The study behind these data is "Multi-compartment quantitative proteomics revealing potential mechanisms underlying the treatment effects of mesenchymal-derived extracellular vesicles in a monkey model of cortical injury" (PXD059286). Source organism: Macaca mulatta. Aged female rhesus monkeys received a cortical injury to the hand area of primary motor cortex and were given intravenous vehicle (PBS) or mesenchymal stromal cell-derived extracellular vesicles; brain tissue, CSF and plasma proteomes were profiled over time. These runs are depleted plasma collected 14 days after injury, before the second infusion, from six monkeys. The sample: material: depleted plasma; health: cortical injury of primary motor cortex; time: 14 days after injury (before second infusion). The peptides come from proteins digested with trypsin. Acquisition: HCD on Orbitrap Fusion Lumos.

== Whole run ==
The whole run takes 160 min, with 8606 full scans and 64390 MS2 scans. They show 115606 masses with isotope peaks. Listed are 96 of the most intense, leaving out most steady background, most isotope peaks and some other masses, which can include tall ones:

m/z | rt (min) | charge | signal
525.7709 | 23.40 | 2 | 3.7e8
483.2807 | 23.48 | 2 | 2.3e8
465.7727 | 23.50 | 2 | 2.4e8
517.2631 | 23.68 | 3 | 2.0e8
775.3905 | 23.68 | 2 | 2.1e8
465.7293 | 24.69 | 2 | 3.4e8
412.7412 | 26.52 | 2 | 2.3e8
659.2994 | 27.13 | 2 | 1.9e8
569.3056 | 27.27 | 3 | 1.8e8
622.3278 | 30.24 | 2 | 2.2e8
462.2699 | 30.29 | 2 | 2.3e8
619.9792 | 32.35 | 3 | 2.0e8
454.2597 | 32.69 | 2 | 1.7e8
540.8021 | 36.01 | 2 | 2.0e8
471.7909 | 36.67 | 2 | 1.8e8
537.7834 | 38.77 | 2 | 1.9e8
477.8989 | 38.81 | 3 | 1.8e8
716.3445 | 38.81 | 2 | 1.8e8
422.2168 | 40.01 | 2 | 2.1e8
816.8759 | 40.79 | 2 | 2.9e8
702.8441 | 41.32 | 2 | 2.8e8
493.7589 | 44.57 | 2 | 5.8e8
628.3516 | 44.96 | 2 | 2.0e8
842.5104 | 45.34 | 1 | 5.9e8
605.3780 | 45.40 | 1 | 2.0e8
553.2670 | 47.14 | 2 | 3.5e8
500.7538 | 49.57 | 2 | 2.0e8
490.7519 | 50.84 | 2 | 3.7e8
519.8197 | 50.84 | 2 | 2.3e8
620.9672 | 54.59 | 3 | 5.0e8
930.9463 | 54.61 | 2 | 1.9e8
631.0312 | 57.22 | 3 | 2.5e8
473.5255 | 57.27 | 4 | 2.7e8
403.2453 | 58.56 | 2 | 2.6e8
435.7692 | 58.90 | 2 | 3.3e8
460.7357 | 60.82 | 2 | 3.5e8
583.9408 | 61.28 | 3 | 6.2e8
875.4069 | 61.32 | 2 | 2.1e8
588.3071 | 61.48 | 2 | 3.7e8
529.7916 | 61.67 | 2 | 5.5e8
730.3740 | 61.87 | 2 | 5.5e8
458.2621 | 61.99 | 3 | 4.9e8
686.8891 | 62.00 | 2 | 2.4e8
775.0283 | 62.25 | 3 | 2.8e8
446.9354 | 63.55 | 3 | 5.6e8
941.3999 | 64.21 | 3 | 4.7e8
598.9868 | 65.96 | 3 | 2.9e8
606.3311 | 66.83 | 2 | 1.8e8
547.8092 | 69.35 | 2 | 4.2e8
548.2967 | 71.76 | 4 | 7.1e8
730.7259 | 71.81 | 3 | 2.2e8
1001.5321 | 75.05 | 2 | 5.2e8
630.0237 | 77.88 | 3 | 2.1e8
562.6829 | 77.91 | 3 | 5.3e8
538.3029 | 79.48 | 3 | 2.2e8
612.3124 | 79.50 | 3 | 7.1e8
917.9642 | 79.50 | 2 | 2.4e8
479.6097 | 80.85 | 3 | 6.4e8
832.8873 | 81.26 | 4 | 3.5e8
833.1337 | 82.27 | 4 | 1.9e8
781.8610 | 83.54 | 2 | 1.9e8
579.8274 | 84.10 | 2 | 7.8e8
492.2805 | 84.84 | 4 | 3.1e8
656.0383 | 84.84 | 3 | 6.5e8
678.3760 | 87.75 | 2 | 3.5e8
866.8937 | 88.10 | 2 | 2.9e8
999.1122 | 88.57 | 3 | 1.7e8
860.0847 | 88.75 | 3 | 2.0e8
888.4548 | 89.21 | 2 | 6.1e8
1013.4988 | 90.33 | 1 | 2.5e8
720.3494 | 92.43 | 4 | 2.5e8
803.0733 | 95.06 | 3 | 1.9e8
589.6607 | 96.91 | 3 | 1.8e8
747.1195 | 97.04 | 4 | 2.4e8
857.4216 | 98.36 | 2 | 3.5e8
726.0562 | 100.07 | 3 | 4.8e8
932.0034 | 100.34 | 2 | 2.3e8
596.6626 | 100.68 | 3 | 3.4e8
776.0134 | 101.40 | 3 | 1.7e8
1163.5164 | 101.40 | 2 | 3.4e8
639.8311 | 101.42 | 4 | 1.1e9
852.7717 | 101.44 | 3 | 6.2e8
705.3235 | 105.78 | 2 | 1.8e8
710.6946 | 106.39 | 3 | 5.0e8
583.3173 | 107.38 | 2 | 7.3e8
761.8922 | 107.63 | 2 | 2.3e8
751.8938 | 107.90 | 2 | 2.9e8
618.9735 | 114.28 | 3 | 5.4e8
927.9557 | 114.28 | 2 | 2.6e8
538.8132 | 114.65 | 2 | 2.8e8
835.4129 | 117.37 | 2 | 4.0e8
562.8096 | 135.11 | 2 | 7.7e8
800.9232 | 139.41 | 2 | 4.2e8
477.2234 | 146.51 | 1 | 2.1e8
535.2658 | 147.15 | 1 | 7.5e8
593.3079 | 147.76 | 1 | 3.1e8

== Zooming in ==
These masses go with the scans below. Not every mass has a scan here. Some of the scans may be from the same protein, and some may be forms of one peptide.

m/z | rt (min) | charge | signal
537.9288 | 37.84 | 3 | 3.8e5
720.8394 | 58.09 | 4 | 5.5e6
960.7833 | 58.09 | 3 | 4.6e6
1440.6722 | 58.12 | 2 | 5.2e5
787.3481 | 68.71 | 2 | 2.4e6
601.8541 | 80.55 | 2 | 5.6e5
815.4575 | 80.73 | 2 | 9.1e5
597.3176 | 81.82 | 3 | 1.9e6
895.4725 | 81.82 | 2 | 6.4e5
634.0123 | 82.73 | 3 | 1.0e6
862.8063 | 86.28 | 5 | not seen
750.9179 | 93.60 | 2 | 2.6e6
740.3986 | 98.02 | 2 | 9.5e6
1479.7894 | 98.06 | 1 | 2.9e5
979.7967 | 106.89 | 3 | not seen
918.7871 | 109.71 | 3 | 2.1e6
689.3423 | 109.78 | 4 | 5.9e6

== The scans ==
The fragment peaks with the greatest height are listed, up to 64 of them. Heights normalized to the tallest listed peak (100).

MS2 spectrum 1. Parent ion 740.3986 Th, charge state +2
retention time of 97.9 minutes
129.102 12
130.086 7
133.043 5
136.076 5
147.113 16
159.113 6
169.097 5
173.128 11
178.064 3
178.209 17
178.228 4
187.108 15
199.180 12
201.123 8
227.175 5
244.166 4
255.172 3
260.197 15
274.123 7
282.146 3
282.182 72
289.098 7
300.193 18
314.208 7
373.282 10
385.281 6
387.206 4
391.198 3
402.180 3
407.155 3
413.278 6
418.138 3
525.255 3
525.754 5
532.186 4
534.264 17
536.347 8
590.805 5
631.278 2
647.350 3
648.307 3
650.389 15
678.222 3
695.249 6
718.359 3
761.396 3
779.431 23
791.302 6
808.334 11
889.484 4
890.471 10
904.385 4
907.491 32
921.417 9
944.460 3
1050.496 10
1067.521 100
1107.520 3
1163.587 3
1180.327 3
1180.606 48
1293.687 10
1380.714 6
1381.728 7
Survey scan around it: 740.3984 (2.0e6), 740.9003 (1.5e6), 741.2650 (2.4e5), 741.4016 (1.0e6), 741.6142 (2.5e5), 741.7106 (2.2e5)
Candidate: VSLLC(+57.02)QENYLIK
Estimated confidence: near certain
Peak assignments: [(129.102, "y1-H2O"), (130.086, "y1-NH3"), (133.043, "immonium C(cam)"), (136.076, "immonium Y"), (147.113, "y1"), (159.113, "a2"), (169.097, "b2-H2O"), (173.128, "int SL-CO"), (187.108, "b2"), (199.180, "int LL-CO"), (201.123, "int SL"), (227.175, "int LL"), (260.197, "y2"), (274.123, "int LC(+57.02)"), (282.182, "b3-H2O"), (289.098, "int C(+57.02)Q"), (300.193, "b3"), (314.208, "int SLL"), (373.282, "y3"), (385.281, "a4"), (387.206, "int LLC(+57.02)"), (391.198, "int NYL"), (402.180, "int LC(+57.02)Q"), (407.155, "int ENY"), (413.278, "b4"), (418.138, "int C(+57.02)QE"), (525.255, "y8-H2O(2+)"), (525.754, "y8-NH3(2+)"), (532.186, "int C(+57.02)QEN"), (534.264, "y8(2+)"), (536.347, "y4"), (590.805, "y9(2+)"), (647.350, "y10(2+)"), (650.389, "y5"), (779.431, "y6"), (889.484, "y7-H2O"), (890.471, "y7-NH3"), (907.491, "y7"), (944.460, "b8"), (1050.496, "y8-NH3"), (1067.521, "y8"), (1107.520, "b9"), (1163.587, "y9-NH3"), (1180.606, "y9"), (1293.687, "y10"), (1380.714, "y11"), (1381.728, "y11 M+1")]

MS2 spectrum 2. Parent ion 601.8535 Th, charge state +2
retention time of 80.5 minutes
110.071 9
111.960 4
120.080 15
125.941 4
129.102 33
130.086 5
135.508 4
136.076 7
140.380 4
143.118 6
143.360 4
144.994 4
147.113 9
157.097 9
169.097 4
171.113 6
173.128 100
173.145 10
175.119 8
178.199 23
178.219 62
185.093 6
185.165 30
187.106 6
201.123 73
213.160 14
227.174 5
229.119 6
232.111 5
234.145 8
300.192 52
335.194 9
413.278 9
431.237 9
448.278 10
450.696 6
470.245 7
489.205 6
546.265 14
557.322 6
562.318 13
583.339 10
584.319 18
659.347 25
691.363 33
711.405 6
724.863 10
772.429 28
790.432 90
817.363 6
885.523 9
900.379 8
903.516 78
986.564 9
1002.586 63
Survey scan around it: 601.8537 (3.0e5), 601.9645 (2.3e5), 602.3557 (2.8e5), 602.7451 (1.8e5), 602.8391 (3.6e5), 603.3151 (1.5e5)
Candidate: SIVIVENLTSK
Estimated confidence: near certain
Peak assignments: [(129.102, "y1-H2O"), (130.086, "y1-NH3"), (147.113, "y1"), (173.128, "a2"), (185.165, "int IV-CO"), (201.123, "b2"), (213.160, "int IV"), (229.119, "int VE"), (234.145, "y2"), (300.192, "b3"), (335.194, "y3"), (413.278, "b4"), (448.278, "y4"), (562.318, "y5"), (691.363, "y6"), (790.432, "y7"), (903.516, "y8"), (1002.586, "y9")]

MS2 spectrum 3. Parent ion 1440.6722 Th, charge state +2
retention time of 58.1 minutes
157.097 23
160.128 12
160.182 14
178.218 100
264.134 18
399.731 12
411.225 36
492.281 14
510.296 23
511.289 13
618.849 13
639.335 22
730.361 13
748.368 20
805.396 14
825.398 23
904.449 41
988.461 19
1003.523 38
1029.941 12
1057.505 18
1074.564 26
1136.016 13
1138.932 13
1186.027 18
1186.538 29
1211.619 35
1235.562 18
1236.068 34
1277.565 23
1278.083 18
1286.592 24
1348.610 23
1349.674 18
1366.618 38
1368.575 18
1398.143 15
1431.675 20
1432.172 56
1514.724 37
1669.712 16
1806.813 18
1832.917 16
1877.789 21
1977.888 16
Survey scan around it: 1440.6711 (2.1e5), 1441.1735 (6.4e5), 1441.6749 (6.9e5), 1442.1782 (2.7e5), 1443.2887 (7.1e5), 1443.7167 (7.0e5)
Candidate: SPPEISHGVVAHTSDSYQYGEEVTYK
Estimated confidence: near certain
Peak assignments: [(157.097, "a2"), (264.134, "b3-H2O"), (411.225, "y3"), (492.281, "y4-H2O"), (510.296, "y4"), (639.335, "y5"), (730.361, "b7-H2O"), (748.368, "b7"), (805.396, "b8"), (825.398, "y7"), (904.449, "b9"), (988.461, "y8"), (1003.523, "b10"), (1074.564, "b11"), (1186.027, "b22(2+)"), (1186.538, "b22(2+) M+1"), (1211.619, "b12"), (1235.562, "b23(2+)"), (1236.068, "b23(2+) M+1"), (1277.565, "b24-NH3(2+)"), (1348.610, "y24(2+)"), (1366.618, "y11"), (1431.675, "p-H2O(2+)"), (1432.172, "p-NH3(2+)"), (1514.724, "b15"), (1669.712, "y14"), (1806.813, "y15"), (1877.789, "y16")]

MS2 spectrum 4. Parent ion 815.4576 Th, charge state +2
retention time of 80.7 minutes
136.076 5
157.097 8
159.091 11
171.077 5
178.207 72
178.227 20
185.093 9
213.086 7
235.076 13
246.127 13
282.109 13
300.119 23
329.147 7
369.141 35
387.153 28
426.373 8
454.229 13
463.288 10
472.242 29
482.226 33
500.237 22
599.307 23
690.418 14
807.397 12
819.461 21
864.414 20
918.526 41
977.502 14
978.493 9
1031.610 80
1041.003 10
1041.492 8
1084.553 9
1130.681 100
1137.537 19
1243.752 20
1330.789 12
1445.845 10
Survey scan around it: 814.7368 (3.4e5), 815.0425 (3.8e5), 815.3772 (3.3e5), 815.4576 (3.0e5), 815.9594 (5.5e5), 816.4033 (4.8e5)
Candidate: SPN(+0.98)SIVIVENLTSKK
Estimated confidence: near certain
Peak assignments: [(157.097, "a2"), (185.093, "b2"), (213.086, "int PN(+0.98)"), (282.109, "b3-H2O"), (300.119, "b3"), (369.141, "b4-H2O"), (387.153, "b4"), (463.288, "y4"), (472.242, "a5"), (482.226, "b5-H2O"), (500.237, "b5"), (599.307, "b6"), (690.418, "y6"), (819.461, "y7"), (918.526, "y8"), (1031.610, "y9"), (1130.681, "y10"), (1243.752, "y11"), (1330.789, "y12"), (1445.845, "y13")]

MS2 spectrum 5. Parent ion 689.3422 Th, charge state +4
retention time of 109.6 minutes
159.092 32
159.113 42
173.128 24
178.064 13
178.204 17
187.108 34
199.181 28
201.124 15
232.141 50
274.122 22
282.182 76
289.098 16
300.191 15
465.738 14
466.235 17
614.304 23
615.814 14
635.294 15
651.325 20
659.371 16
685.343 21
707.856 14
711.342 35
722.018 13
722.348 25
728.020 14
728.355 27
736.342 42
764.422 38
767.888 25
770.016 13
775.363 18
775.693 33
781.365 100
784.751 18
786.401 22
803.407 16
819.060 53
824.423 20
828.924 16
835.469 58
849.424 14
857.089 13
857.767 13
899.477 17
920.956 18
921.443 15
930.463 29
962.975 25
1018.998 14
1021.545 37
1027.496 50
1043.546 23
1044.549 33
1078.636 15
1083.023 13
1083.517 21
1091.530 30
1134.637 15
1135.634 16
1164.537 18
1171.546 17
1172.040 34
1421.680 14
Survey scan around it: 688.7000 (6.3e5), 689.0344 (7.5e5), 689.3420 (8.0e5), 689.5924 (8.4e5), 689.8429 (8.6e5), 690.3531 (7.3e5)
Against scan 1, the neutral mass is about 1274.56 Da heavier. Shared peaks include that scan's b2 and b3. Moved by the same mass, divided by the ion's charge: scan 1's y1 to 1421.680 (y12 here), y8(2+) to 1171.546 (y19(2+) here).
Candidate: VSLLC(+57.02)QENYLIKEGEEITC(+57.02)KDGR
Estimated confidence: near certain
Peak assignments: [(159.092, "y4(3+)"), (159.113, "a2"), (173.128, "int SL-CO"), (187.108, "b2"), (201.124, "int SL"), (232.141, "y2"), (274.122, "int LC(+57.02)"), (282.182, "b3-H2O"), (289.098, "int C(+57.02)Q"), (300.191, "b3"), (635.294, "y5"), (685.343, "y17(3+)"), (711.342, "y12(2+)"), (728.020, "y18(3+)"), (728.355, "y18(3+) M+1"), (736.342, "y6"), (767.888, "y13(2+)"), (781.365, "y19(3+)"), (803.407, "b20(3+)"), (819.060, "y20(3+)"), (824.423, "b14(2+)"), (849.424, "y7"), (962.975, "y16(2+)"), (1018.998, "y17-NH3(2+)"), (1027.496, "y17(2+)"), (1083.023, "y18-NH3(2+)"), (1083.517, "y18-NH3(2+) M+1"), (1091.530, "y18(2+)"), (1164.537, "y10"), (1171.546, "y19(2+)"), (1172.040, "y19(2+) M+1"), (1421.680, "y12")]

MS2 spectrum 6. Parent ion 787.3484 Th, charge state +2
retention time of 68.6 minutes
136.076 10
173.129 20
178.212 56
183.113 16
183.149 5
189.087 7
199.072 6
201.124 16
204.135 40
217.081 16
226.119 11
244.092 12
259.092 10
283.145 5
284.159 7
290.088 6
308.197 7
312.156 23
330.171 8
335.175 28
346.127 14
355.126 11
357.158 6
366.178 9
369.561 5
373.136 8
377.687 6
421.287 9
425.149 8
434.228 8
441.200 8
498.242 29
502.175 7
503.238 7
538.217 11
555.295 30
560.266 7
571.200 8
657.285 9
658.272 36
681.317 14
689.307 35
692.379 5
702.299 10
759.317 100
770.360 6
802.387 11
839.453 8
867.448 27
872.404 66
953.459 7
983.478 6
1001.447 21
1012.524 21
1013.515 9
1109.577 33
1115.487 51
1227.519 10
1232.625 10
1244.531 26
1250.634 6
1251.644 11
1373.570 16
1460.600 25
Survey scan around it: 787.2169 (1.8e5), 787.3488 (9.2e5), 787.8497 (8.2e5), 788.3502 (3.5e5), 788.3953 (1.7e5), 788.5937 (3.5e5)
Candidate: LSEENEITC(+57.02)YMGK
Estimated confidence: near certain
Peak assignments: [(136.076, "immonium Y"), (173.129, "a2"), (183.113, "b2-H2O"), (189.087, "int SE-CO"), (199.072, "int SE-H2O"), (201.124, "b2"), (204.135, "y2"), (217.081, "int SE"), (244.092, "int EN"), (259.092, "int EE"), (312.156, "b3-H2O"), (330.171, "b3"), (335.175, "y3"), (346.127, "int SEE"), (355.126, "int EEN-H2O"), (373.136, "int EEN"), (425.149, "int TC(+57.02)Y"), (441.200, "b4-H2O"), (498.242, "y4"), (658.272, "y5"), (702.299, "b6"), (759.317, "y6"), (872.404, "y7"), (1001.447, "y8"), (1115.487, "y9"), (1227.519, "y10-NH3"), (1244.531, "y10"), (1373.570, "y11"), (1460.600, "y12")]

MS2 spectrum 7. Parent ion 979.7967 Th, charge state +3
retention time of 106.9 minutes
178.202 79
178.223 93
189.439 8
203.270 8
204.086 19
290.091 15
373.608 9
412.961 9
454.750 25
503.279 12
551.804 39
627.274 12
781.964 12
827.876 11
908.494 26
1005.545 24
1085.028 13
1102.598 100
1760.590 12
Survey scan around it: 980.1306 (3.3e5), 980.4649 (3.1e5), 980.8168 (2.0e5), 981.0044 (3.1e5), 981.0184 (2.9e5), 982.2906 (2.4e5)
Candidate: WDPEVTC(+57.02)SM(+15.99)AQIQLC(+57.02)PPPPQIPNSR
Estimated confidence: toss-up
Peak assignments: [(454.750, "y8(2+)"), (503.279, "y9(2+)"), (551.804, "y10(2+)"), (627.274, "b5"), (908.494, "y8"), (1005.545, "y9"), (1102.598, "y10")]

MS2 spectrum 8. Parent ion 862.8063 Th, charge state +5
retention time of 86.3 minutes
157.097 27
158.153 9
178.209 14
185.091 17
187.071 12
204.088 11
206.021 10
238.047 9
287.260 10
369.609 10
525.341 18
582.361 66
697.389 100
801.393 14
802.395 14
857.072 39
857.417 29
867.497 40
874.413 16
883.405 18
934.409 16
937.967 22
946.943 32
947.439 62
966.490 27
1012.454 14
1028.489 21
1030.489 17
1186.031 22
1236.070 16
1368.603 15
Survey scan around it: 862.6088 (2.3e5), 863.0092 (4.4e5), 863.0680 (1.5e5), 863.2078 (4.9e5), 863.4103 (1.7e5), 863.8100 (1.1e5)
Candidate: SPPEISHGVVAHTSDSYQYGEEVTYKC(+57.02)SEGFGIDGPPIAK isolated at M+1
Estimated confidence: toss-up
Peak assignments: [(157.097, "a2"), (185.091, "b2"), (187.071, "int GE"), (525.341, "y5"), (582.361, "y6"), (697.389, "y7"), (801.393, "b16(2+)"), (867.497, "y9"), (946.943, "b18(2+)"), (947.439, "b18(2+) M+1"), (1028.489, "b19(2+)"), (1186.031, "b22(2+)")]

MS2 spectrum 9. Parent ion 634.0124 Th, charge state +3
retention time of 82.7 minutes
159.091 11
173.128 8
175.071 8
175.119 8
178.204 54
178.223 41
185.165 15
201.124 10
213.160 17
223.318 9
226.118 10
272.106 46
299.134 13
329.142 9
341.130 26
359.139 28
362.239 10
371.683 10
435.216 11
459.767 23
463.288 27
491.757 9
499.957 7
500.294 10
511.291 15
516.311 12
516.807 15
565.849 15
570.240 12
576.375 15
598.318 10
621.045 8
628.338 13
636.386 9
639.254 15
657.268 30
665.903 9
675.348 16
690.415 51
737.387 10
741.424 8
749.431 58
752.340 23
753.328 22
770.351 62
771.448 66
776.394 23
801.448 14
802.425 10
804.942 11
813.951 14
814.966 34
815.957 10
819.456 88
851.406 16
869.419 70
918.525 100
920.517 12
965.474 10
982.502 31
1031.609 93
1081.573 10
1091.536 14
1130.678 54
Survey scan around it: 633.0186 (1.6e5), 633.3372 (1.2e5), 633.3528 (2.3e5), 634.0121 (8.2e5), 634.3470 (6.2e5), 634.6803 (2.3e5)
Against scan 4, the neutral mass is about 270.11 Da heavier. Shared peaks include scan 4's y4, y6, y7, y8, y9 and y10. Shifted by that mass: that scan's b3 to 570.240 (b5 here), b4 to 657.268 (b6 here), b5 to 770.351 (b7 here), b6 to 869.419 (b8 here).
Candidate: C(+39.99)KSPNSIVIVENLTSKK
Estimated confidence: likely
Peak assignments: [(173.128, "int SI-CO"), (185.165, "int IV-CO"), (201.124, "int SI"), (213.160, "int IV"), (272.106, "b2"), (299.134, "int SPN"), (329.142, "b6(2+)"), (341.130, "b3-H2O"), (359.139, "b3"), (362.239, "y3"), (435.216, "b8(2+)"), (459.767, "y8(2+)"), (463.288, "y4"), (491.757, "b9(2+)"), (511.291, "int PNSIV"), (516.311, "y9(2+)"), (565.849, "y10(2+)"), (570.240, "b5"), (576.375, "y5"), (628.338, "p-NH3(3+)"), (639.254, "b6-H2O"), (657.268, "b6"), (665.903, "y12(2+)"), (690.415, "y6"), (752.340, "b7-H2O"), (753.328, "b7-NH3"), (770.351, "b7"), (771.448, "y14(2+)"), (801.448, "y7-H2O"), (802.425, "y7-NH3"), (814.966, "y15(2+)"), (819.456, "y7"), (851.406, "b8-H2O"), (869.419, "b8"), (918.525, "y8"), (965.474, "b9-NH3"), (982.502, "b9"), (1031.609, "y9"), (1081.573, "b10"), (1130.678, "y10")]

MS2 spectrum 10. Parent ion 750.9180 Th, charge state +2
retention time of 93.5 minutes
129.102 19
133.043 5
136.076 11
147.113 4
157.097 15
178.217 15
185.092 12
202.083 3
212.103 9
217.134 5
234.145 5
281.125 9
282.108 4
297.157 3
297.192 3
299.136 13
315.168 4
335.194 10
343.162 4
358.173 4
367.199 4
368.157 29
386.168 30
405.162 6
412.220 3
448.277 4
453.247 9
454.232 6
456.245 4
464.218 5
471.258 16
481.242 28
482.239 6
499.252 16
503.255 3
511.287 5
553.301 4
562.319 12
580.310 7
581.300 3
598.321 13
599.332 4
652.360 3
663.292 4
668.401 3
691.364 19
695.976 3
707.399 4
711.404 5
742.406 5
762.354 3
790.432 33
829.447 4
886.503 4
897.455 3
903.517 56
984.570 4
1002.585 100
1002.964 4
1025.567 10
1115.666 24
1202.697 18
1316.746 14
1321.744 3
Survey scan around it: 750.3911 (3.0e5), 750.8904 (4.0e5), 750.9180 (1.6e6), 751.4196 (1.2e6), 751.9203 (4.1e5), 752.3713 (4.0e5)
Against scan 2, the neutral mass is about 298.13 Da heavier. Shared peaks include that scan's y2, y3, y4, y5, y6, y7, y8 and y9. Shifted by that mass: scan 2's b2 to 499.252 (b5 here), b3 to 598.321 (b6 here), b4 to 711.404 (b7 here).
Candidate: SPNSIVIVENLTSK
Estimated confidence: near certain
Peak assignments: [(129.102, "y1-H2O"), (147.113, "y1"), (157.097, "a2"), (185.092, "b2"), (202.083, "int NS"), (212.103, "int PN"), (234.145, "y2"), (281.125, "b3-H2O"), (282.108, "b3-NH3"), (297.157, "int NSI-H2O"), (299.136, "b3"), (315.168, "int NSI"), (335.194, "y3"), (343.162, "int VEN"), (358.173, "a4"), (368.157, "b4-H2O"), (386.168, "b4"), (412.220, "int PNSI"), (448.277, "y4"), (456.245, "int IVEN"), (471.258, "a5"), (481.242, "b5-H2O"), (499.252, "b5"), (511.287, "int PNSIV"), (562.319, "y5"), (580.310, "b6-H2O"), (581.300, "b6-NH3"), (598.321, "b6"), (691.364, "y6"), (707.399, "y13(2+)"), (711.404, "b7"), (742.406, "p-NH3(2+)"), (790.432, "y7"), (903.517, "y8"), (984.570, "y9-H2O"), (1002.585, "y9"), (1115.666, "y10"), (1202.697, "y11"), (1316.746, "y12")]

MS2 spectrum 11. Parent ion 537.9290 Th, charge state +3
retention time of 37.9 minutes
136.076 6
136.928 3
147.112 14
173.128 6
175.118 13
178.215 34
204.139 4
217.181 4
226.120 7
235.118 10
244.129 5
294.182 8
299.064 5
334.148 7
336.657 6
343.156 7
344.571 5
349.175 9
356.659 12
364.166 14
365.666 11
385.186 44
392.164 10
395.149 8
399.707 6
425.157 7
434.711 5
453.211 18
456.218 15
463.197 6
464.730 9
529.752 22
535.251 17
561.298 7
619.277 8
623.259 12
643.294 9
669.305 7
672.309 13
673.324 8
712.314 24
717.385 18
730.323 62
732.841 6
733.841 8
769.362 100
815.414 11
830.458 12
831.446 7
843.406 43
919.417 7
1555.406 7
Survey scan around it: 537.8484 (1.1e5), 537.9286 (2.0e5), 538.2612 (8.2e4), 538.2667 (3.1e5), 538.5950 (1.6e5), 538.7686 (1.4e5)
Candidate: DGRWQSIPHC(+57.02)VEK
Estimated confidence: near certain
Peak assignments: [(147.112, "y1"), (235.118, "int PH"), (336.657, "y5(2+)"), (356.659, "b6-H2O(2+)"), (365.666, "b6(2+)"), (385.186, "y6(2+)"), (395.149, "int PHC(+57.02)"), (535.251, "y4"), (619.277, "b10(2+)"), (623.259, "int PHC(+57.02)VE"), (643.294, "b5"), (672.309, "y5"), (712.314, "b6-H2O"), (730.323, "b6"), (769.362, "y6"), (815.414, "a7"), (843.406, "b7")]

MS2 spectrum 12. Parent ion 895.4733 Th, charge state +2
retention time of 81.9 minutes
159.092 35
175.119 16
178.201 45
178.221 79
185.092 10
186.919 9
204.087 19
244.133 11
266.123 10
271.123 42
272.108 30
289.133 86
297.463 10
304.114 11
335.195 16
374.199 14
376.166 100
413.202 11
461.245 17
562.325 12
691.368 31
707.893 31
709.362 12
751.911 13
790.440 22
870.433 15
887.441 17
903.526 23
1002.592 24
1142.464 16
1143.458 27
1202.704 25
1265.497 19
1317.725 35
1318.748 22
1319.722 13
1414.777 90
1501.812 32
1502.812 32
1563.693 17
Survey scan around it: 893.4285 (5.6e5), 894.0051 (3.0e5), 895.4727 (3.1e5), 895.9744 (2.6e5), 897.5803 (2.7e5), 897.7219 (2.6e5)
Compared with scan 10, the neutral mass is about 289.11 Da heavier. The peaks in common include that scan's y3, y5, y6, y7, y8, y9 and y11. Moved by the same mass: scan 10's b6 to 887.441 (b8 here).
Candidate: C(+57.02)KSPN(+0.98)SIVIVENLTSK
Estimated confidence: near certain
Peak assignments: [(185.092, "int SP"), (271.123, "b2-H2O"), (272.108, "b2-NH3"), (289.133, "b2"), (335.195, "y3"), (376.166, "b3"), (413.202, "int PN(+0.98)SI"), (562.325, "y5"), (691.368, "y6"), (707.893, "y13(2+)"), (790.440, "y7"), (887.441, "b8"), (903.526, "y8"), (1002.592, "y9"), (1202.704, "y11"), (1317.725, "y12"), (1414.777, "y13"), (1501.812, "y14"), (1502.812, "y14 M+1")]

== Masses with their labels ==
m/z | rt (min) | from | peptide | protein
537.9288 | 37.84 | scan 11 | DGRWQSIPHC(+57.02)VEK | CFH
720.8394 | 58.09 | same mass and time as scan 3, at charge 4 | SPPEISHGVVAHTSDSYQYGEEVTYK | CFH
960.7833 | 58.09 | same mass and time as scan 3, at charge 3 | SPPEISHGVVAHTSDSYQYGEEVTYK | CFH
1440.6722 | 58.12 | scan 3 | SPPEISHGVVAHTSDSYQYGEEVTYK | CFH
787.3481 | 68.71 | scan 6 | LSEENEITC(+57.02)YMGK | CFH
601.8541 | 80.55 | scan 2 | SIVIVENLTSK | CFH
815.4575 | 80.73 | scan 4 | SPN(+0.98)SIVIVENLTSKK | CFH
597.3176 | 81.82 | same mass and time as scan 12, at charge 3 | C(+57.02)KSPN(+0.98)SIVIVENLTSK | CFH
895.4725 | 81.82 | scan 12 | C(+57.02)KSPN(+0.98)SIVIVENLTSK | CFH
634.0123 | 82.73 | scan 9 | C(+39.99)KSPNSIVIVENLTSKK (uncertain) | CFH, if the peptide is right
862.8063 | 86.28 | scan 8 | SPPEISHGVVAHTSDSYQYGEEVTYKC(+57.02)SEGFGIDGPPIAK isolated at M+1 (uncertain) | CFH, if the peptide is right
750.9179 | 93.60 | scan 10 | SPNSIVIVENLTSK | CFH
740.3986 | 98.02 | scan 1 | VSLLC(+57.02)QENYLIK | CFH
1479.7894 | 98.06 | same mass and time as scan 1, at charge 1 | VSLLC(+57.02)QENYLIK | CFH
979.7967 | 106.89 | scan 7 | WDPEVTC(+57.02)SM(+15.99)AQIQLC(+57.02)PPPPQIPNSR (uncertain) | CFH, if the peptide is right
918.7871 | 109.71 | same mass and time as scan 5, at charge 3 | VSLLC(+57.02)QENYLIKEGEEITC(+57.02)KDGR | CFH
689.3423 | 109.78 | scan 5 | VSLLC(+57.02)QENYLIKEGEEITC(+57.02)KDGR | CFH

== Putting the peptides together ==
- Scans 1, 2, 3, 4, 5, 6, 10, 11 and 12: 9 peptides of Complement factor H (CFH, H9H3P6). These scans cover residues 753-769, 835-867, 907-919 and 933-958 of its 1235 residues. Scans 7, 8 and 9 may belong here too.